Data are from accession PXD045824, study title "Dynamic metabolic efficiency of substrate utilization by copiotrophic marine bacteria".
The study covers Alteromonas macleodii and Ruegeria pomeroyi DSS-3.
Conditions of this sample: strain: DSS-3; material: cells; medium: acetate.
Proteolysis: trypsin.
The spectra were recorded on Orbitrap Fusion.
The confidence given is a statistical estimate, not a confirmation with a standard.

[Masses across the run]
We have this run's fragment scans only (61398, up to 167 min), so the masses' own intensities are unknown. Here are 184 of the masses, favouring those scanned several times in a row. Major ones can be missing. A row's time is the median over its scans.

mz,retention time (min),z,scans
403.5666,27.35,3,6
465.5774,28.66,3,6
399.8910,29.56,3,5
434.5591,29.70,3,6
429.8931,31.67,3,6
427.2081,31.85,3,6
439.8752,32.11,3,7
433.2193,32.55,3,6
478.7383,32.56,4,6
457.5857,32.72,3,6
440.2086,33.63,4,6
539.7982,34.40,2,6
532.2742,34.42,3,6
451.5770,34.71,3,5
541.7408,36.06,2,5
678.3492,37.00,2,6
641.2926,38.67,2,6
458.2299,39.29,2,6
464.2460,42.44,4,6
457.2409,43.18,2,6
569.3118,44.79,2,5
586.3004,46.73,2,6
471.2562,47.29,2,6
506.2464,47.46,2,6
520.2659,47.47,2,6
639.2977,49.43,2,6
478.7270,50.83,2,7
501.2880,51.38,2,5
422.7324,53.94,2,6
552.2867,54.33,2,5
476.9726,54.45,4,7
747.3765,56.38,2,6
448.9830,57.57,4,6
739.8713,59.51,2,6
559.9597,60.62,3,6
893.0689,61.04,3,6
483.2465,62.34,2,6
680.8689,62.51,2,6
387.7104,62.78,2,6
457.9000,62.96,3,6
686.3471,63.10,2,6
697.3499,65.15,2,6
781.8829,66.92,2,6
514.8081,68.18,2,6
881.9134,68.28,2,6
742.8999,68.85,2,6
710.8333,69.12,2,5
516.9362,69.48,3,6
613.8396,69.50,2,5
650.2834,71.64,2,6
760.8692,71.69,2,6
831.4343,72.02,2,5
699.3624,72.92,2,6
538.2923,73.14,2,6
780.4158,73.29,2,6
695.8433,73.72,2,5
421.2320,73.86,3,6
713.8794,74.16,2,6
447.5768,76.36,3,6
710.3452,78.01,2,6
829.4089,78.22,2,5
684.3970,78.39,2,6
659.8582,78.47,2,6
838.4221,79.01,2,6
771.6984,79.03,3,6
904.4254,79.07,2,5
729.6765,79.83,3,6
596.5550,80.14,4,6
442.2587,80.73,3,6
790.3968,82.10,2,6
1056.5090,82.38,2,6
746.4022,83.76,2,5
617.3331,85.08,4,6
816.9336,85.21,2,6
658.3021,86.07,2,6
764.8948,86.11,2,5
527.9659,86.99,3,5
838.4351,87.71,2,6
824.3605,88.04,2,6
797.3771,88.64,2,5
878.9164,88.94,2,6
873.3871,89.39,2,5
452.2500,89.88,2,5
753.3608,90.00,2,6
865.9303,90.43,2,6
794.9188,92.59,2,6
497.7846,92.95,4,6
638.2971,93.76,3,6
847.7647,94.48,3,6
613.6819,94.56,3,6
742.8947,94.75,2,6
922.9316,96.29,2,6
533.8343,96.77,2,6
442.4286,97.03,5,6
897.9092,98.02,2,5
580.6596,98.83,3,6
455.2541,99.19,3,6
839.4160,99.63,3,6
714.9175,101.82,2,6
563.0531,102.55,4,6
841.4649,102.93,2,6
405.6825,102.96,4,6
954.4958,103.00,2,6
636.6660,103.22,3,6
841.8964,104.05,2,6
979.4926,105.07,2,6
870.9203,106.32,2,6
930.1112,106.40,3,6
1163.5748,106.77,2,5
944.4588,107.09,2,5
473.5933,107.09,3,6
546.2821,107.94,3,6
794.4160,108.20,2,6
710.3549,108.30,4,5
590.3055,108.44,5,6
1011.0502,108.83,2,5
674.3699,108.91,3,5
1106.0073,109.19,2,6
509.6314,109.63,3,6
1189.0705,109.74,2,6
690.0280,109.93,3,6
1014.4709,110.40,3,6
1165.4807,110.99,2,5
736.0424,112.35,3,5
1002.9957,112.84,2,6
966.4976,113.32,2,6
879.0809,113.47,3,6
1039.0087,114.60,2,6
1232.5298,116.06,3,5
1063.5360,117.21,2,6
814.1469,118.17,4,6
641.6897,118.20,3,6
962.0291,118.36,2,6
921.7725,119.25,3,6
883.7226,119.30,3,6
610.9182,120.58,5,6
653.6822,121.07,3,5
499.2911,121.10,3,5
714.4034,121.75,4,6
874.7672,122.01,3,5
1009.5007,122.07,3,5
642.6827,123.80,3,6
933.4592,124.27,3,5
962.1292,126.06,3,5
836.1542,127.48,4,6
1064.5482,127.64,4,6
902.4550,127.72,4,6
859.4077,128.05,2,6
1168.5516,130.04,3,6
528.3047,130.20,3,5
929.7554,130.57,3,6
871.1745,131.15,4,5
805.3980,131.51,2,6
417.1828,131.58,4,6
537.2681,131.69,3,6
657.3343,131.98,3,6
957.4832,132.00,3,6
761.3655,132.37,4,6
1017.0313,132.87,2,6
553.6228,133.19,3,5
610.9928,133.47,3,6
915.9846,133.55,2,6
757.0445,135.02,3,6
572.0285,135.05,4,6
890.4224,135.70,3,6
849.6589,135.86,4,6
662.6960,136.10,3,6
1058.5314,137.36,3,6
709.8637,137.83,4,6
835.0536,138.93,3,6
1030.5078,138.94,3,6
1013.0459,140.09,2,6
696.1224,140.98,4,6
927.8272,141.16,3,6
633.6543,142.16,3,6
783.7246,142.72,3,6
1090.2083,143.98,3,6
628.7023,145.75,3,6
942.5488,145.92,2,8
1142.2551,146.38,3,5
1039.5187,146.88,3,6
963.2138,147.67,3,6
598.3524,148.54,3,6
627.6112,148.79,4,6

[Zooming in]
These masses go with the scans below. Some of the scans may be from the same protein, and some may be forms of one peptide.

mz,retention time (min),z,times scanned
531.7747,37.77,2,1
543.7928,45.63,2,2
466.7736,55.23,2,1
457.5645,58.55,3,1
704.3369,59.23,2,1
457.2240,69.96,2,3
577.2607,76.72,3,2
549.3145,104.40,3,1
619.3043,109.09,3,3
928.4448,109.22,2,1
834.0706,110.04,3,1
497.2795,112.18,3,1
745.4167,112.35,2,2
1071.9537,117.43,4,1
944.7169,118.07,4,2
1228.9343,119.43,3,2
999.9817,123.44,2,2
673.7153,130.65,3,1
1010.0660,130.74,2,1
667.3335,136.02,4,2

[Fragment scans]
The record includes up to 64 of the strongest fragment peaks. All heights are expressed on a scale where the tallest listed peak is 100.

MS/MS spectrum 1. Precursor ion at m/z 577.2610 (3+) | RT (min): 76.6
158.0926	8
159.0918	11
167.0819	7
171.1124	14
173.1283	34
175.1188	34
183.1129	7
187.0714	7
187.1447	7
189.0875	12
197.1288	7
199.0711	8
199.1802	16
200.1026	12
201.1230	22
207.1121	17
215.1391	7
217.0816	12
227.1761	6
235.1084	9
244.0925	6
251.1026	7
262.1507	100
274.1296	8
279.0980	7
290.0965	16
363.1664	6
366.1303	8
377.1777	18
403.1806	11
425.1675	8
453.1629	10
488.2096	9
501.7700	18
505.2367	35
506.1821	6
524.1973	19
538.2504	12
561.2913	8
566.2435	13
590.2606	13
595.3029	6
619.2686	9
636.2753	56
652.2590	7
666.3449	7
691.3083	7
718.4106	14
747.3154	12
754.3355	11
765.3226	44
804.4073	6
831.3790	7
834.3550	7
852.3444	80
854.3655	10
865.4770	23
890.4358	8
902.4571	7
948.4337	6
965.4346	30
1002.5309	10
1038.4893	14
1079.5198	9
Candidate peptides:
1. ISSDYAQLSEMQDSR - 0.99
What each peak is:
262.15  y2+
852.34  y7+
636.28  y5+
765.32  y6+
505.24  y4+
175.12  y1+
173.13  a2+
965.43  y8+
201.12  b2+
377.18  y3+
207.11  int. YA-CO
290.10  int. SSD
566.24  b5+
200.10  int. AQ
217.08  int. SE
538.25  y9-H2O++
189.09  int. SE-CO
747.32  y6-H2O+
403.18  b4+
453.16  int. SSDY
619.27  b6-H2O+
235.11  int. YA
488.21  y4-NH3+
366.13  int. SDY
158.09  y1-NH3+
199.07  int. SE-H2O
251.10  int. DY-CO
279.10  int. DY
183.11  b2-H2O+
244.09  int. QD
948.43  b9-NH3+
363.17  int. YAQ

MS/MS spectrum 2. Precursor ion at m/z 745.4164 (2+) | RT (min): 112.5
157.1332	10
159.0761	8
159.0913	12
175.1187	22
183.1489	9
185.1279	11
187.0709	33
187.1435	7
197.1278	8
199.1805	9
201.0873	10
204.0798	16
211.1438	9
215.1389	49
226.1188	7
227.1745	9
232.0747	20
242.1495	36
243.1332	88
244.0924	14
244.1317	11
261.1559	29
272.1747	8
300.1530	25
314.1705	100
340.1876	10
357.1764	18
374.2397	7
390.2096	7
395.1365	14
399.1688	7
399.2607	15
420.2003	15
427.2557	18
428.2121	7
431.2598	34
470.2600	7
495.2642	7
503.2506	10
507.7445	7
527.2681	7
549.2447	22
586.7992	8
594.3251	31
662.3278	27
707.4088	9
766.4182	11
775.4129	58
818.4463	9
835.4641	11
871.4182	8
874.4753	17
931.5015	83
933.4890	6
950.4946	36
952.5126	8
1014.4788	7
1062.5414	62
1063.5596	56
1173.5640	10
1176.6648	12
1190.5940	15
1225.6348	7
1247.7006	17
Candidate peptides:
1. IEALIDQLYGINK - 0.99
What each peak is:
314.17  b3+
243.13  b2+
215.14  a2+
950.49  y8+
242.15  int. QL
431.26  y4+
594.33  y5+
261.16  y2+
357.18  int. IDQ
427.26  b4+
1247.70  y11+
399.26  a4+
244.09  int. DQ
1176.66  y10+
244.13  y2-NH3+
835.46  y7+
185.13  int. AL
157.13  int. AL-CO
201.09  int. EA
199.18  int. LI-CO
818.45  y7-NH3+
707.41  y6+
227.17  int. LI
374.24  y3+
470.26  int. LIDQ

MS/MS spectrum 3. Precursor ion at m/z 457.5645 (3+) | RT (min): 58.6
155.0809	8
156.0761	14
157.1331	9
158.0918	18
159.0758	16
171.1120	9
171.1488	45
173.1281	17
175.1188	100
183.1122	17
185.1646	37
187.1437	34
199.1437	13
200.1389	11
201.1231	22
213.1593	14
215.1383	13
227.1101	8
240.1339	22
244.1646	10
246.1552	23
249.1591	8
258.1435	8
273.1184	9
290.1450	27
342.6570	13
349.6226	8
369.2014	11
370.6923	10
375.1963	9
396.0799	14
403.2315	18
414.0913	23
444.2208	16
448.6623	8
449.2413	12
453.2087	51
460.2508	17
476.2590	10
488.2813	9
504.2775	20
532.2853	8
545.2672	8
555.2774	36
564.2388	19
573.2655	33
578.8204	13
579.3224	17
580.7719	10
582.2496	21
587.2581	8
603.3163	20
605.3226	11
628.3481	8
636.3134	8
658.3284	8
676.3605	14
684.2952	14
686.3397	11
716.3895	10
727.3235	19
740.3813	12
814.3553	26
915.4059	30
Candidate peptides:
1. VVGTVTSGDWGHR - 0.99
What each peak is:
175.12  y1+
171.15  a2+
555.28  y4+
915.41  y8+
814.36  y7+
240.13  int. VGT-H2O
727.32  y6+
158.09  y1-NH3+
199.14  b2+
369.20  y3+
636.31  y12++
258.14  int. VGT

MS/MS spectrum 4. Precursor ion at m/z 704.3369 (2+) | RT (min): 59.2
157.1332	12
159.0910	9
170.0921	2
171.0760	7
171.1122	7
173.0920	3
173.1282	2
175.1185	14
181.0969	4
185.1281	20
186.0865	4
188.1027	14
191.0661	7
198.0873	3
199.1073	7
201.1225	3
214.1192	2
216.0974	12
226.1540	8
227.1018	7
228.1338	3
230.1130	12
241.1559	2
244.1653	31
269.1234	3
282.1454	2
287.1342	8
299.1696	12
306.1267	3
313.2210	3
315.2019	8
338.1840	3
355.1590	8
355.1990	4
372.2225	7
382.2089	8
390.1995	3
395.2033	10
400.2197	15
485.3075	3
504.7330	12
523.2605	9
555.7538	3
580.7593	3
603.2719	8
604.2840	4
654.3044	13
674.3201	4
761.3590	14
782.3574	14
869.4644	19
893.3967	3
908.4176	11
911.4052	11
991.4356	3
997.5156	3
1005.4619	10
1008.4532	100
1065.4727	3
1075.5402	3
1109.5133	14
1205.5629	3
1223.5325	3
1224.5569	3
Candidate peptides:
1. LANTPEQMQGYR - 0.99
What each peak is:
1008.45  y8+
185.13  b2+
400.22  b4+
175.12  y1+
782.36  y6+
1109.51  y9+
188.10  int. NT-CO
654.30  y5+
216.10  int. NT
157.13  a2+
299.17  b3+
504.73  y8++
911.41  y7+
395.20  y3+
523.26  y4+
382.21  b4-H2O+
603.27  y10-H2O++
355.16  int. PEQ
287.13  int. ANT
227.10  int. PE
199.11  int. TP
171.11  int. TP-CO
372.22  a4+
186.09  int. AN
181.10  int. TP-H2O
198.09  int. NT-H2O
1223.53  y10+
991.44  y8-NH3+
269.12  int. ANT-H2O
338.18  y2+
893.40  y7-H2O+
282.15  b3-NH3+

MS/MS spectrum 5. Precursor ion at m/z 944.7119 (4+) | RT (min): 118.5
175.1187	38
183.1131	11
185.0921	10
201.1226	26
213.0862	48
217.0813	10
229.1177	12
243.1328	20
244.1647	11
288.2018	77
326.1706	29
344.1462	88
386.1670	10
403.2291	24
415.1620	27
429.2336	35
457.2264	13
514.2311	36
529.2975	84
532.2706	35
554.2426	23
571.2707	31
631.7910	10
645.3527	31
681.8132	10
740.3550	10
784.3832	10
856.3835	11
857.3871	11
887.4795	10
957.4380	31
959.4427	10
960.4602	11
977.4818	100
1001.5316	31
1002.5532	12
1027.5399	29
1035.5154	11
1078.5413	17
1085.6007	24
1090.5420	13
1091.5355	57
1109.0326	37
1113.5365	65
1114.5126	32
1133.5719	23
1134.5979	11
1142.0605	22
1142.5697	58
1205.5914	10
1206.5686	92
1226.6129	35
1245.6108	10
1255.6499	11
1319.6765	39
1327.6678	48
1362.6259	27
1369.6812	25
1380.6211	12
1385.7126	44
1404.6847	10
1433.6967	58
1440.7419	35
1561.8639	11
Candidate peptides: no reliable match

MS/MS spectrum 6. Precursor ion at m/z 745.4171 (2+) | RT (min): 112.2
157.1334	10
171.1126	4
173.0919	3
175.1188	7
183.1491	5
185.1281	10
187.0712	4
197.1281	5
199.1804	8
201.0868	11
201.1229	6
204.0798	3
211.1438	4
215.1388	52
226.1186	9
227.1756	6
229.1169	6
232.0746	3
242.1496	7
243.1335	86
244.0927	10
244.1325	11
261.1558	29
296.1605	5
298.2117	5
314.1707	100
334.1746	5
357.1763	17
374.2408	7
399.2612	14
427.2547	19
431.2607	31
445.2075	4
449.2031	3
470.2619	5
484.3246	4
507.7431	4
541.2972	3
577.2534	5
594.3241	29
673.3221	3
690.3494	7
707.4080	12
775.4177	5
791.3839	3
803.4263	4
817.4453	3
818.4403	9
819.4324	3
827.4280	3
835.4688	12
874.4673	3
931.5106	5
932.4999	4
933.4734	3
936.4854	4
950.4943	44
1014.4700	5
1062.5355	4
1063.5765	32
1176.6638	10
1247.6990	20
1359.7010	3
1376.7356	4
Same precursor as scan 2 and at about the same time. The peaks in common include scan 2's y3+, y4+, y5+, y6+, y7+, y8+, y10+ and y11+.
Candidate peptides:
1. IEALIDQLYGINK - 0.99
What each peak is:
314.17  b3+
243.13  b2+
215.14  a2+
950.49  y8+
1063.58  y9+
431.26  y4+
594.32  y5+
261.16  y2+
1247.70  y11+
427.25  b4+
357.18  int. IDQ
399.26  a4+
835.47  y7+
707.41  y6+
201.09  int. EA
185.13  int. AL
1176.66  y10+
244.09  int. DQ
157.13  int. AL-CO
818.44  y7-NH3+
199.18  int. LI-CO
242.15  int. QL
374.24  y3+
229.12  int. ID
227.18  int. LI
201.12  int. ID-CO
296.16  b3-H2O+
298.21  int. ALI
470.26  int. LIDQ
334.17  int. LYG
171.11  int. GI
1376.74  y12+
933.47  y8-NH3+
173.09  int. EA-CO

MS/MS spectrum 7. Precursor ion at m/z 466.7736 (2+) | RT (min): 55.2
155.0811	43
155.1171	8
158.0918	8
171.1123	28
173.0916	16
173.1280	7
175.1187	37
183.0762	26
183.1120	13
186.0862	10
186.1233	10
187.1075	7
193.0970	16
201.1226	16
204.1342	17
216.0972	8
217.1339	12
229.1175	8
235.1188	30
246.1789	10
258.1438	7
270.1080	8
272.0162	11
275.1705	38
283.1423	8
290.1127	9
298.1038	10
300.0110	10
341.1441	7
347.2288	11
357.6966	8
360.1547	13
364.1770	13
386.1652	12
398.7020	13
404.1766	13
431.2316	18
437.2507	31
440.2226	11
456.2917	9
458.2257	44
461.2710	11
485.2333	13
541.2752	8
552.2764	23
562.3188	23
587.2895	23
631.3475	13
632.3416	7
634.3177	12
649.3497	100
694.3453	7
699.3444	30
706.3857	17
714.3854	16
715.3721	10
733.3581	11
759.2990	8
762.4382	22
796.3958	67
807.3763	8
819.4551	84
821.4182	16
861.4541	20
Candidate peptides:
1. LGISTNTVK - 0.99
What each peak is:
649.35  y6+
819.46  y8+
171.11  b2+
562.32  y5+
762.44  y7+
404.18  int. STNT
347.23  y3+
461.27  y4+
246.18  y2+
258.14  int. GIS

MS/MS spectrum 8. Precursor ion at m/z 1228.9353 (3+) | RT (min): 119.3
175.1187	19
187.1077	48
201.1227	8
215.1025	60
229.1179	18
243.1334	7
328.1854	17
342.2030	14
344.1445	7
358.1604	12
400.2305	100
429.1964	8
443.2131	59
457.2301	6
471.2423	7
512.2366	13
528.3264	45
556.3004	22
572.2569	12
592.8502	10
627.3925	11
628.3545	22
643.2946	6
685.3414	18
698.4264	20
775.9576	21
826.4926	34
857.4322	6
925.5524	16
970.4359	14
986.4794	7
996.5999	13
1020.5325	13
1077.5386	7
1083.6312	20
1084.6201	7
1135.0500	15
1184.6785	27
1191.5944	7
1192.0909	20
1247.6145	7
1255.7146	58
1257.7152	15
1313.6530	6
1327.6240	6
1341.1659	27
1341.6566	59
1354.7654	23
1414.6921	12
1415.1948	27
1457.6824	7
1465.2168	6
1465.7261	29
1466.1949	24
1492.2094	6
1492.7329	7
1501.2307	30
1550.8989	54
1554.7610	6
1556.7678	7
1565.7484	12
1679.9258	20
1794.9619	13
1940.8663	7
Candidate peptides:
1. DVIDLEATFGNQLDDEDDEPVVATSAVQAVKPQR - 0.99
What each peak is:
400.23  y3+
215.10  b2+
443.21  b4+
1341.66  y25++ isotope
1255.71  y12+
1550.90  y15+
187.11  a2+
528.33  y4+
826.49  y7+
1184.68  y11+
1415.19  y26++ isotope
1341.17  y25++
1354.77  y13+
628.35  y12++
556.30  b5+
775.96  y15++
698.43  y6+
1679.93  y16+
1083.63  y10+
175.12  y1+
685.34  b6+
229.12  int. ID
328.19  b3+
925.55  y8+
1135.05  y21++
342.20  int. IDL
1794.96  y17+
996.60  y9+
358.16  int. DLE
1414.69  y26++
627.39  y5+
592.85  y11++
429.20  int. DLEA
201.12  int. ID-CO
471.24  int. IDLE
243.13  int. LE
344.14  int. LDD
1191.59  y22++
1077.54  y20++
1556.77  y29-NH3++
986.48  b9-H2O+
1492.21  y28-NH3++
857.43  b8+
1465.22  y27++

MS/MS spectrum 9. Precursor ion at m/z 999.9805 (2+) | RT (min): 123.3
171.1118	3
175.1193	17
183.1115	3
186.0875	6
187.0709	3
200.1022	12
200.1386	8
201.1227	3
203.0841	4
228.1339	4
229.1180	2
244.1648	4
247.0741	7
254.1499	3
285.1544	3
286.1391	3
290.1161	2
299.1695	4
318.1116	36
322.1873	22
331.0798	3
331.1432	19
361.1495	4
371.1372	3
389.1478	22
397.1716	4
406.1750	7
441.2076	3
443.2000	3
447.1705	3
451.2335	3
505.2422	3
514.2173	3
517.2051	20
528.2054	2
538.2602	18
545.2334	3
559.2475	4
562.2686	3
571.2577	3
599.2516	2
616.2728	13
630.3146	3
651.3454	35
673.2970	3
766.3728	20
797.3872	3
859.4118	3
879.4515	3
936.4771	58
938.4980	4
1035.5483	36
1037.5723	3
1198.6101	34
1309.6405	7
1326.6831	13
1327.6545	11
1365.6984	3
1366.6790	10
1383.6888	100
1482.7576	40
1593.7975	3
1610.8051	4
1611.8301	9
Candidate peptides:
1. ADMAQVGQYVGLDISEFR - 0.99
What each peak is:
1383.69  y12+
936.48  y8+
1482.76  y13+
1035.55  y9+
318.11  b3+
651.35  y5+
1198.61  y10+
389.15  b4+
322.19  y2+
517.21  b5+
766.37  y6+
331.14  int. MAQ
538.26  y4+
175.12  y1+
616.27  b6+
1326.68  y11+
200.10  int. AQ
1366.68  y12-NH3+
200.14  int. QV-CO
247.07  int. DM
1309.64  y11-NH3+
186.09  int. GQ
203.08  int. MA
1610.81  y14+
299.17  int. AQV
228.13  int. QV
286.14  int. GLD
1593.80  y14-NH3+
183.11  int. IS-H2O
371.14  b4-H2O+
285.15  int. QVG
201.12  int. IS
879.45  y7+
171.11  int. GL
451.23  y3+
673.30  b7+
187.07  b2+
599.25  b6-NH3+
290.12  a3+
229.12  int. LD

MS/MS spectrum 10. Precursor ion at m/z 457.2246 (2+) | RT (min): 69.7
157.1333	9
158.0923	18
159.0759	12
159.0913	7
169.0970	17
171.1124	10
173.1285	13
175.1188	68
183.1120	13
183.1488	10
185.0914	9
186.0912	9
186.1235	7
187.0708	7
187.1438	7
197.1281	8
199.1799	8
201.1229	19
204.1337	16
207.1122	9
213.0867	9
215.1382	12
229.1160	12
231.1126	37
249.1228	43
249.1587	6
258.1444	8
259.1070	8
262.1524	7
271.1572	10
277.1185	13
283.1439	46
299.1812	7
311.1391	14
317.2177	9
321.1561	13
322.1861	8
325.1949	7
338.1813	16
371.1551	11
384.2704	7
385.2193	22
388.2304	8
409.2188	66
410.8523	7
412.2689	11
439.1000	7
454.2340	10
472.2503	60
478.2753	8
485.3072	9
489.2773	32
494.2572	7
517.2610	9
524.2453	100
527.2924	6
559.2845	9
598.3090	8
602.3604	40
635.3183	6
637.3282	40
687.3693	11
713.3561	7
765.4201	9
Candidate peptides:
1. EFIDAYR - 0.99
What each peak is:
524.25  y4+
175.12  y1+
409.22  y3+
249.12  a2+
637.33  y5+
158.09  y1-NH3+
338.18  y2+
277.12  b2+
321.16  y2-NH3+
259.11  b2-H2O+

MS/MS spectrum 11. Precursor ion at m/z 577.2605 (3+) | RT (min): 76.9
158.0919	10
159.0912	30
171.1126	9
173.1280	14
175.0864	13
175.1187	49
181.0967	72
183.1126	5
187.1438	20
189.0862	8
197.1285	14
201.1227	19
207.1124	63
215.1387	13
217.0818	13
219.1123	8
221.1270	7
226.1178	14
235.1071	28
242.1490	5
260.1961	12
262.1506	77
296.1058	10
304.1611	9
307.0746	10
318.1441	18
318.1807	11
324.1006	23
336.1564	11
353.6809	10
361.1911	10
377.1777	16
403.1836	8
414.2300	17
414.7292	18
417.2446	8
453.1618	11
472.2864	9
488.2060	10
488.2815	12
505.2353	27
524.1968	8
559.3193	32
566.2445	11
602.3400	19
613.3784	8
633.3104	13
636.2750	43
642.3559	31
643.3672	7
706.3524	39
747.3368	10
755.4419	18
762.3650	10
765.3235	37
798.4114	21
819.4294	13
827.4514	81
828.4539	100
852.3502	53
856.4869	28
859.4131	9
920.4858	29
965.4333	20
Same precursor as scan 1 and at about the same time. The peaks in common include that scan's y1+, y2+, y3+, y4+, y5+, y6+, y7+ and y8+.
Candidate peptides:
1. ISSDYAQLSEMQDSR - 0.99
What each peak is:
262.15  y2+
852.35  y7+
175.12  y1+
636.28  y5+
765.32  y6+
505.24  y4+
965.43  y8+
201.12  b2+
377.18  y3+
173.13  a2+
453.16  int. SSDY
566.24  b5+
747.34  b7-H2O+
158.09  y1-NH3+
488.21  y4-NH3+
403.18  b4+
183.11  b2-H2O+

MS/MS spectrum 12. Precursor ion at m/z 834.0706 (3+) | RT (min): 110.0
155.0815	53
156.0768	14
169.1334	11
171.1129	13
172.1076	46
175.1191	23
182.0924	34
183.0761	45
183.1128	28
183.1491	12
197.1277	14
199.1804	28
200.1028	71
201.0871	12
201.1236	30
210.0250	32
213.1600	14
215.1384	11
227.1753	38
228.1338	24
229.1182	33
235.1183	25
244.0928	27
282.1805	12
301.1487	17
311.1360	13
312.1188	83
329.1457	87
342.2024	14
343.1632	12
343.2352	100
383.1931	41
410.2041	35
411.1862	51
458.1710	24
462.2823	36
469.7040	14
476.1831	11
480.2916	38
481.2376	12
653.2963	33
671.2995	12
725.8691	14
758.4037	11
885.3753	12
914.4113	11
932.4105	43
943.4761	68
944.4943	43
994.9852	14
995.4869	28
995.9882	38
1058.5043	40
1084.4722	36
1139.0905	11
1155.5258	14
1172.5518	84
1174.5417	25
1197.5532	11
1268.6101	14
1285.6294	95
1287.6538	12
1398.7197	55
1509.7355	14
Candidate peptides:
1. QAEVAGDMTAQLLNDGQFMHPVK - 0.99
What each peak is:
343.24  y3+
1285.63  y11+
329.15  b3+
1172.55  y10+
312.12  b3-NH3+
200.10  b2+
943.48  y8+
1398.72  y12+
411.19  b4-NH3+
172.11  a2+
183.08  b2-NH3+
1058.50  y9+
227.18  int. LL
480.29  y4+
462.28  y4-H2O+
1084.47  b11-H2O+
410.20  b4-H2O+
182.09  b2-H2O+
229.12  int. EV
653.30  b7-H2O+
201.12  int. EV-CO
199.18  int. LL-CO
244.09  int. AGD
235.12  int. HP
228.13  int. LN
301.15  a3+
1509.74  y13-NH3+
197.13  int. PV
1155.53  y10-NH3+
1268.61  y11-NH3+
171.11  int. VA
311.14  b3-H2O+
481.24  b5-H2O+
885.38  b9-H2O+
201.09  int. AE
671.30  b7+
343.16  int. LND
169.13  int. PV-CO
758.40  y6+
1197.55  b12-H2O+

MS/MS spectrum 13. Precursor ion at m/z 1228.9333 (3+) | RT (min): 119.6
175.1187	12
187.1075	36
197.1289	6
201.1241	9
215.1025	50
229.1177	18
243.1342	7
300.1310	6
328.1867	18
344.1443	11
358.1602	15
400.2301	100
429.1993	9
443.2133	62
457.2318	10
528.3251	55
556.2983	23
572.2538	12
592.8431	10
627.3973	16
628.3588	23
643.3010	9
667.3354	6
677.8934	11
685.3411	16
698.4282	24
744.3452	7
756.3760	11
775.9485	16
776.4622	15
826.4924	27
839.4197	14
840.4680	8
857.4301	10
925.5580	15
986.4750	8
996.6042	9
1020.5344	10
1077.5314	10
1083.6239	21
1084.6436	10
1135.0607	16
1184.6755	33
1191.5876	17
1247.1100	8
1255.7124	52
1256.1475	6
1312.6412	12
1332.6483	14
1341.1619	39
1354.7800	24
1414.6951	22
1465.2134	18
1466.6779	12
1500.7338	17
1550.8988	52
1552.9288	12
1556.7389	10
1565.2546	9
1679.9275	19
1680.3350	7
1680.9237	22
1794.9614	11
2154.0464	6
The same precursor as scan 8 and at about the same time. Recurring here: that scan's y16+, y17+, y20++, y21++, y22++, y25++, y26++ and y27++.
Candidate peptides:
1. DVIDLEATFGNQLDDEDDEPVVATSAVQAVKPQR - 0.99
What each peak is:
400.23  y3+
443.21  b4+
528.33  y4+
1255.71  y12+
1550.90  y15+
215.10  b2+
1341.16  y25++
187.11  a2+
1184.68  y11+
826.49  y7+
698.43  y6+
1354.78  y13+
628.36  y12++
556.30  b5+
1680.92  y16+ isotope
1414.70  y26++
1083.62  y10+
1679.93  y16+
328.19  b3+
1465.21  y27++
229.12  int. ID
1500.73  y28++
1191.59  y22++
685.34  b6+
775.95  y15++
627.40  y5+
1135.06  y21++
925.56  y8+
358.16  int. DLE
839.42  b8-H2O+
1332.65  y25-NH3++
175.12  y1+
1312.64  y24++
677.89  y13++
756.38  b7+
1794.96  y17+
344.14  int. LDD
1556.74  y29-NH3++
1077.53  y20++
592.84  y11++
857.43  b8+
996.60  y9+
201.12  int. ID-CO
429.20  int. DLEA
1565.25  y29++
1247.11  y23-NH3++
840.47  y16++
986.48  b9-H2O+
243.13  int. LE
2154.05  y20+
667.34  b6-H2O+
300.13  int. GNQ
197.13  int. PV

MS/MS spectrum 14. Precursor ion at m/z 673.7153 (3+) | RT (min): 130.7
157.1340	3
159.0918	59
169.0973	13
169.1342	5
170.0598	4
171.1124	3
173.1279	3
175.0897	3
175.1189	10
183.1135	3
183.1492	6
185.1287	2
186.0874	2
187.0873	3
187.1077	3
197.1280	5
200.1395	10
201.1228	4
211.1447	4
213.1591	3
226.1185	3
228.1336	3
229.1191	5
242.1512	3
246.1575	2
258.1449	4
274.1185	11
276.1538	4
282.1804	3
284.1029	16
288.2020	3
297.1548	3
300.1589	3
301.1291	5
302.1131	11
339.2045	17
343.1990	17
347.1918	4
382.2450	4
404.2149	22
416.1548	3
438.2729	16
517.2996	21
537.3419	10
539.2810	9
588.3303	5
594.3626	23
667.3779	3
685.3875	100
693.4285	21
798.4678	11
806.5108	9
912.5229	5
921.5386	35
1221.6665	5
Candidate peptides:
1. VPIQVGVIDWNLPALGAEK - 0.99
What each peak is:
685.39  y7+
159.09  immonium W
921.54  b9+
594.36  b6+
404.21  y4+
517.30  y5+
693.43  b7+
339.20  int. PIQ
343.20  y7++
438.27  b4+
169.10  int. PA
302.11  int. DW
798.47  y8+
274.12  int. DW-CO
537.34  b5+
200.14  int. QV-CO
539.28  int. PALGAE
806.51  b8+
183.15  int. PI-CO
1221.67  b11+
912.52  y9+
588.33  y6+
197.13  b2+
301.13  int. WN
229.12  int. ID
169.13  a2+
211.14  int. PI
201.12  int. ID-CO
258.14  y2-H2O+
276.15  y2+
347.19  y3+
228.13  int. QV
667.38  y7-H2O+
157.13  int. AL-CO
242.15  int. IQ
416.15  int. DWN
171.11  int. LG
282.18  int. LPA
213.16  int. VI
185.13  int. AL

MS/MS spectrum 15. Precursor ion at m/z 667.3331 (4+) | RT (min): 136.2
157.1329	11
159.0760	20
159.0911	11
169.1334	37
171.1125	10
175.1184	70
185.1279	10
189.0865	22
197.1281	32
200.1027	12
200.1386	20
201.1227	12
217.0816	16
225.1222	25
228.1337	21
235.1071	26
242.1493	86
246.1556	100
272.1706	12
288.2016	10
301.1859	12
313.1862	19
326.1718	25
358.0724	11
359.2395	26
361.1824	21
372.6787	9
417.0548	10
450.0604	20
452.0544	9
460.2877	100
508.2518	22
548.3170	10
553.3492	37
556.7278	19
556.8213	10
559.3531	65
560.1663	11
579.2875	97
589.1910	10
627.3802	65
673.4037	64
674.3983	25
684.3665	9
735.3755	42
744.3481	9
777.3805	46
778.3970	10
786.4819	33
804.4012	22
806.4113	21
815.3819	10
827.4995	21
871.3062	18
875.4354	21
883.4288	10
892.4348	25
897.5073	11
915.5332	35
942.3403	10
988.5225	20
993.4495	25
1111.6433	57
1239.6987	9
Candidate peptides: no confident match

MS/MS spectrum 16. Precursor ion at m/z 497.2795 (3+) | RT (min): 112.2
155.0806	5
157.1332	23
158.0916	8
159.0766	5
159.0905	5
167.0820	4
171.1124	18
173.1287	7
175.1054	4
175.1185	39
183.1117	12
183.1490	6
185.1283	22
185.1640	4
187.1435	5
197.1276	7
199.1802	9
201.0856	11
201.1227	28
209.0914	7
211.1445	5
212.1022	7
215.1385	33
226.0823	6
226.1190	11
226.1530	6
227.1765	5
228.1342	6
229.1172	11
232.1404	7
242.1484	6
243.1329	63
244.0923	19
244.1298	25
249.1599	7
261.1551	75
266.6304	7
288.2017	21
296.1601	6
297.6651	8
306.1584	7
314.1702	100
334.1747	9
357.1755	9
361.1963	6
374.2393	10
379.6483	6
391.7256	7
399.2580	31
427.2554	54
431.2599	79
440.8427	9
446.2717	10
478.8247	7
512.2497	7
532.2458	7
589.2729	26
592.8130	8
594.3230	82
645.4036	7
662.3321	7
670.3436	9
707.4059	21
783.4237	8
Same neutral mass as scan 2, in a different charge state and at about the same time. Shared peaks include that scan's b2+, b3+, b4+, y2+, y3+, y4+, y5+ and y6+.
Candidate peptides:
1. IEALIDQLYGINK - 0.99
What each peak is:
314.17  b3+
594.32  y5+
431.26  y4+
261.16  y2+
243.13  b2+
427.26  b4+
215.14  a2+
399.26  a4+
201.12  int. ID-CO
244.13  y2-NH3+
157.13  int. AL-CO
185.13  int. AL
707.41  y6+
244.09  int. DQ
171.11  int. GI
201.09  int. EA
229.12  int. ID
374.24  y3+
334.17  int. LYG
199.18  int. LI-CO
357.18  int. IDQ
297.67  y5++
783.42  b7+
228.13  int. IN
242.15  int. QL
296.16  b3-H2O+
227.18  int. LI

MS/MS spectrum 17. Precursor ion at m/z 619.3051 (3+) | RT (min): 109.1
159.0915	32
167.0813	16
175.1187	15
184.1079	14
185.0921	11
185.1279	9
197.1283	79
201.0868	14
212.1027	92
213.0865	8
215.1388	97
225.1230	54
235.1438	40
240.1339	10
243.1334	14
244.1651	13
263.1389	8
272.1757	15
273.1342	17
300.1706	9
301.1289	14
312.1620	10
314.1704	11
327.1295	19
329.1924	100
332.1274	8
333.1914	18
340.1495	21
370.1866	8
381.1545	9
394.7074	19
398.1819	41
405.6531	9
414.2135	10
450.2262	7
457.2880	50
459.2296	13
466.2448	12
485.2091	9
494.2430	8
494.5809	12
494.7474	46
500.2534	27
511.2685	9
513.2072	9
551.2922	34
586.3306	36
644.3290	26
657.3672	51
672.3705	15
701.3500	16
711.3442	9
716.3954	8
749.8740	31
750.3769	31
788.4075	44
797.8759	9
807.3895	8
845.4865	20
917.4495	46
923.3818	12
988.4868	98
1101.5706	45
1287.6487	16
Candidate peptides:
1. ELDPNWLAEMAEKPGR - 0.99
What each peak is:
329.19  y3+
988.49  y9+
215.14  a2+
212.10  int. PN
225.12  b2-H2O+
657.37  y6+
457.29  y4+
494.75  y9++
917.45  y8+
1101.57  y10+
788.41  y7+
398.18  int. PNW
586.33  y5+
551.29  y10++
159.09  immonium W
750.38  y13++ isotope
749.87  y13++
500.25  y13+++
644.33  y11++
340.15  b3-H2O+
394.71  y7++
327.13  int. DPN
273.13  int. NW-CO
1287.65  y11+
701.35  y12++
272.18  int. WL-CO
175.12  y1+
184.11  int. PN-CO
301.13  int. NW
243.13  b2+
201.09  int. AE
459.23  y8++
314.17  int. LAE
185.09  int. DP-CO
414.21  int. NWL
511.27  int. PNWL
300.17  int. WL
711.34  int. PNWLAE
513.21  int. DPNW
185.13  int. LA
332.13  int. AEM
213.09  int. DP
807.39  y14++
450.23  y8-H2O++

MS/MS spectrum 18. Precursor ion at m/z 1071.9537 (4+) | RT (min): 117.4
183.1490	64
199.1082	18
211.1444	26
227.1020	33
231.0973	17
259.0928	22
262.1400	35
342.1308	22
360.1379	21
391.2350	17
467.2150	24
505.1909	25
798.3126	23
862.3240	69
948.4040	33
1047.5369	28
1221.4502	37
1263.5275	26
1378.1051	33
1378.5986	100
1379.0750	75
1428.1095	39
Candidate peptides:
1. EETPEYDADGNPIVTEDDEDEDDQANMSLAAMEAALKDK - 0.60
What each peak is:
1378.60  y25++ isotope
1221.45  b11+
262.14  y2+
1378.11  y25++
1047.54  y10+
505.19  int. PEYD
342.13  b3-H2O+
259.09  b2+
360.14  b3+
231.10  a2+

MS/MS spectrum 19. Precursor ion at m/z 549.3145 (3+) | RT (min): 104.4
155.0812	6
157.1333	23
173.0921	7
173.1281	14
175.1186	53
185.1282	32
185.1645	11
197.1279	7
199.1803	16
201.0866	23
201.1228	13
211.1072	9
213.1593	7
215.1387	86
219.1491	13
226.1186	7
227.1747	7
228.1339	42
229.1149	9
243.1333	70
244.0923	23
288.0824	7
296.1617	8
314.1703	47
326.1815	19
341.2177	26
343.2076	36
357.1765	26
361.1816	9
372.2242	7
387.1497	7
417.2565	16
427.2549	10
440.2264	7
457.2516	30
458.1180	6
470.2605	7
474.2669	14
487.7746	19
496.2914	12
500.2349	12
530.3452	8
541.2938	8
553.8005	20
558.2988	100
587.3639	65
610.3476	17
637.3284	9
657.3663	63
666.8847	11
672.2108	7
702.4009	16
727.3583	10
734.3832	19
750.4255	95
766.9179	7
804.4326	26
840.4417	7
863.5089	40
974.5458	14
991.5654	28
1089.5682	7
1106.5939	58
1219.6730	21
Compared with scan 6, the neutral mass is about 156.10 Da heavier. Shared peaks include that scan's b2+, b3+ and b4+. Shifted by that mass: scan 6's y2+ to 417.26 (y3+ here), y3+ to 530.35 (y4+ here), y4+ to 587.36 (y5+ here), y5+ to 750.43 (y6+ here), y6+ to 863.51 (y7+ here).
Candidate peptides:
1. IEALIDQLYGINKR - 0.99
What each peak is:
750.43  y6+
215.14  a2+
243.13  b2+
587.36  y5+
1106.59  y9+
175.12  y1+
314.17  b3+
863.51  y7+
185.13  int. AL
991.57  y8+
357.18  int. IDQ
201.09  int. EA
244.09  int. DQ
157.13  int. AL-CO
1219.67  y10+
553.80  y9++
487.77  y8-NH3++
610.35  y10++
417.26  y3+
702.40  y12++
199.18  int. LI-CO
974.55  y8-NH3+
496.29  y8++
666.88  y11++
427.25  b4+
296.16  b3-H2O+
530.35  y4+
1089.57  y9-NH3+
766.92  y13++
227.17  int. LI
173.09  int. EA-CO
470.26  int. LIDQ
Further peaks fit a co-eluting peptide: VQLVGDDLFVTNPAR/3 at m/z 548.63, with b2+ 228.13, b3+ 341.22, y3+ 343.21, y4+ 457.25, y5+ 558.30, y6+ 657.37, b7+ 727.36, y7+ 804.43, b8+ 840.44

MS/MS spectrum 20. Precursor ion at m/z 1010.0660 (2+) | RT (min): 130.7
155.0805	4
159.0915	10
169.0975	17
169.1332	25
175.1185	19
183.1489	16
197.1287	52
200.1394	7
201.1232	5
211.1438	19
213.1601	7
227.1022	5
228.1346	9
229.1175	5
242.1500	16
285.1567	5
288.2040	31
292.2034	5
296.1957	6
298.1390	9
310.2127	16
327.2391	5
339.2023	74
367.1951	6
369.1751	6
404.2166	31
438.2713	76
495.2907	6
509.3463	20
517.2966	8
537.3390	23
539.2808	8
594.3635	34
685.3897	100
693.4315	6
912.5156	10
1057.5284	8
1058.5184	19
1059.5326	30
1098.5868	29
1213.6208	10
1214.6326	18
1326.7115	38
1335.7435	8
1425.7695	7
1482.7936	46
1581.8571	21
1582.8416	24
Same neutral mass as scan 14, at another charge and at about the same time. Shared peaks include scan 14's b4+, b5+, b6+, b7+, y4+, y5+, y7+ and y9+.
Candidate peptides:
1. VPIQVGVIDWNLPALGAEK - 0.99
What each peak is:
685.39  y7+
438.27  b4+
339.20  int. PIQ
197.13  b2+
1482.79  y14+
1326.71  y12+
594.36  b6+
404.22  y4+
1098.59  y10+
169.13  a2+
537.34  b5+
1581.86  y15+
509.35  a5+
211.14  int. PI
169.10  int. PA
183.15  int. PI-CO
310.21  b3+
242.15  int. IQ
159.09  immonium W
912.52  y9+
1213.62  y11+
228.13  int. QV
539.28  int. PALGAE
517.30  y5+
1425.77  y13+
200.14  int. QV-CO
213.16  int. VI
693.43  b7+
495.29  int. PIQVG
292.20  b3-H2O+
201.12  int. ID-CO
229.12  int. ID
285.16  int. QVG

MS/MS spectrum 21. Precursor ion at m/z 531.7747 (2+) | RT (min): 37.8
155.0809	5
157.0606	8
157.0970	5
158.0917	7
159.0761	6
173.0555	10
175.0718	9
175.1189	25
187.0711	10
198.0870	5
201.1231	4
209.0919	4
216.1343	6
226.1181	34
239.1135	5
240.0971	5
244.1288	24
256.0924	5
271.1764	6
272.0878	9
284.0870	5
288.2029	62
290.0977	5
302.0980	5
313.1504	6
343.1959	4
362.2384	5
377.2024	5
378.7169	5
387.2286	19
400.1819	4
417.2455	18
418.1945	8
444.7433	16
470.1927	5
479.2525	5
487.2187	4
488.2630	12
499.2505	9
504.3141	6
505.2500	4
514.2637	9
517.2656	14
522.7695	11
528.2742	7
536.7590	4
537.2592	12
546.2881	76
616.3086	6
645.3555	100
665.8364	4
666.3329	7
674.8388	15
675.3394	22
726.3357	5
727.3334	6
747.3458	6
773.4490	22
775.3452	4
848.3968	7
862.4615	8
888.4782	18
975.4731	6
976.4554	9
Candidate peptides:
1. SSDKVEELR - 0.99
What each peak is:
645.36  y5+
546.29  y4+
288.20  y2+
175.12  y1+
244.13  int. DK
773.45  y6+
387.23  y6++
417.25  y3+
888.48  y7+
444.74  y7++
517.27  b5+
488.26  y8++
522.77  p-H2O++
272.09  b3-H2O+
175.07  b2+
499.25  b5-H2O+
418.19  b4+
157.06  b2-H2O+
158.09  y1-NH3+
528.27  y4-H2O+
271.18  y2-NH3+
216.13  int. DK-CO
290.10  b3+
378.72  y6-NH3++
479.25  y8-H2O++
775.35  b7+
343.20  int. DKV
400.18  b4-H2O+

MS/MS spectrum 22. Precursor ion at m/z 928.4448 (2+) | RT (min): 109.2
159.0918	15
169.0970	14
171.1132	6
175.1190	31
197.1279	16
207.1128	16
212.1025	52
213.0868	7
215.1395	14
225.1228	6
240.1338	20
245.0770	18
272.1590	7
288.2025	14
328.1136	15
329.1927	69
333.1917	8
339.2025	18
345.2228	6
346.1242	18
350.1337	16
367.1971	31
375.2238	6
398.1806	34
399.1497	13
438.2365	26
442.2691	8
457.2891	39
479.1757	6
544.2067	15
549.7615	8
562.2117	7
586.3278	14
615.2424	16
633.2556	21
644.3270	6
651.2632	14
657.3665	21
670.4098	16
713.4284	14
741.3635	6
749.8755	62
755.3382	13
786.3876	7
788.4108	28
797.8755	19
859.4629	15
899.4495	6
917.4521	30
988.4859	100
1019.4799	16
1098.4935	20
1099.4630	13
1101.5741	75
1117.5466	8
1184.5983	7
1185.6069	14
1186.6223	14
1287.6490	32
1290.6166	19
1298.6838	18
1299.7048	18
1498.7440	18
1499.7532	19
The same neutral mass as scan 17, at another charge and at about the same time. The peaks in common include that scan's y6+, y7+, y8+, y9+, y10+, y11+, y11++ and y13++.
Candidate peptides:
1. ELDPNWLAEMAEKPGR - 0.90
What each peak is:
988.49  y9+
1101.57  y10+
329.19  y3+
749.88  y13++
212.10  int. PN
457.29  y4+
398.18  int. PNW
1287.65  y11+
175.12  y1+
917.45  y8+
788.41  y7+
657.37  y6+
1499.75  y13+ isotope
1498.74  y13+
159.09  immonium W
215.14  a2+
586.33  y5+
755.34  b6+
213.09  int. DP
899.45  y8-H2O+
741.36  y13-NH3++
644.33  y11++
225.12  b2-H2O+

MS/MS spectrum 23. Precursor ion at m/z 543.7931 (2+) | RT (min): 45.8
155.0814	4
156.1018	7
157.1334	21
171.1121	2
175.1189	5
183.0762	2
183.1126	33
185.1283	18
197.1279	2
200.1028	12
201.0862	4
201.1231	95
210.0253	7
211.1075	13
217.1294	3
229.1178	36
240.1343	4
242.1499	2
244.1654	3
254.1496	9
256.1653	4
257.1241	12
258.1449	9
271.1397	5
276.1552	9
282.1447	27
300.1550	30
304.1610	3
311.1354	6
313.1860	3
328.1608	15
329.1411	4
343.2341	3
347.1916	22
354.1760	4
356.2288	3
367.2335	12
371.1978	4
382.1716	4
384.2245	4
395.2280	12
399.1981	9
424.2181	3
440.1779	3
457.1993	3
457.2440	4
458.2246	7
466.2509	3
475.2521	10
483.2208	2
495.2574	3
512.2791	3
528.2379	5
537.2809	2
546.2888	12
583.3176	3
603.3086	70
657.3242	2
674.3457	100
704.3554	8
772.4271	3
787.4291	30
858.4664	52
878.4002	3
Candidate peptides:
1. EVALAGAQAEK - 0.99
What each peak is:
674.35  y7+
201.12  a2+
603.31  y6+
858.47  y9+
229.12  b2+
300.16  b3+
787.43  y8+
282.14  b3-H2O+
347.19  y3+
157.13  int. AL-CO
185.13  int. AL
328.16  int. AGAQ
211.11  b2-H2O+
200.10  int. AQ
257.12  int. GAQ
395.23  b4-H2O+
546.29  y5+
475.25  y4+
258.14  y2-H2O+
276.16  y2+
458.22  y4-NH3+
271.14  int. AQA
457.24  y4-H2O+
201.09  int. AE
256.17  int. ALA
313.19  int. ALAG
183.08  int. AE-H2O
657.32  y7-NH3+
171.11  int. VA
242.15  int. LAG

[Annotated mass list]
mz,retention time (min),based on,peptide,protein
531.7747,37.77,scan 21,SSDKVEELR,rpoD
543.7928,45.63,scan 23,EVALAGAQAEK,rpoD
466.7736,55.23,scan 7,LGISTNTVK,"DNA-binding response regulator, LuxR family (Q5LT48)"
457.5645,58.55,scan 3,VVGTVTSGDWGHR,FAD dependent oxidoreductase/aminomethyl transferase (Q5LLG4)
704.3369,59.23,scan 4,LANTPEQMQGYR,FAD dependent oxidoreductase/aminomethyl transferase (Q5LLG4)
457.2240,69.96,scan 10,EFIDAYR,rpoD
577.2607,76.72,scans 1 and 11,ISSDYAQLSEMQDSR,rpoD
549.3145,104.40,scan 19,IEALIDQLYGINKR,rpoD
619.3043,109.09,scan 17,ELDPNWLAEMAEKPGR,rpoD
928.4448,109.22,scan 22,ELDPNWLAEMAEKPGR,rpoD
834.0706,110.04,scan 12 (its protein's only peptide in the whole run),QAEVAGDMTAQLLNDGQFMHPVK,"Membrane protein, putative (Q5LLY5) (rests on one peptide)"
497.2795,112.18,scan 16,IEALIDQLYGINK,rpoD
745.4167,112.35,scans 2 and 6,IEALIDQLYGINK,rpoD
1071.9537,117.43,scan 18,EETPEYDADGNPIVTEDDEDEDDQANMSLAAMEAALKDK (uncertain),"rpoD, if the peptide is right"
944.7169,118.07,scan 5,unknown,-
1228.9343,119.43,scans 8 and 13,DVIDLEATFGNQLDDEDDEPVVATSAVQAVKPQR,rpoD
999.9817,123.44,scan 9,ADMAQVGQYVGLDISEFR,rpoD
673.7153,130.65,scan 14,VPIQVGVIDWNLPALGAEK,"DNA-binding response regulator, LuxR family (Q5LT48)"
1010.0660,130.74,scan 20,VPIQVGVIDWNLPALGAEK,"DNA-binding response regulator, LuxR family (Q5LT48)"
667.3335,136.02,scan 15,unknown,-

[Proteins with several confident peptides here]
- Scans 1, 2, 6, 8, 9, 10, 11, 13, 16, 17, 19, 21, 22 and 23: 9 peptides of RNA polymerase sigma factor RpoD (rpoD, Q5LSL7). These scans cover residues 99-109, 179-212, 259-273, 313-326, 347-353, 356-371 and 380-406 of its 660 residues. Scan 18 may belong here too.
- Scans 3 and 4: 2 peptides of FAD dependent oxidoreductase/aminomethyl transferase (SPOA0063, Q5LLG4). These scans cover residues 93-104 and 750-762 of its 811 residues.
- Scans 7, 14 and 20: 2 peptides of DNA-binding response regulator, LuxR family (SPO1566, Q5LT48). These scans cover residues 48-66 and 167-175 of its 204 residues.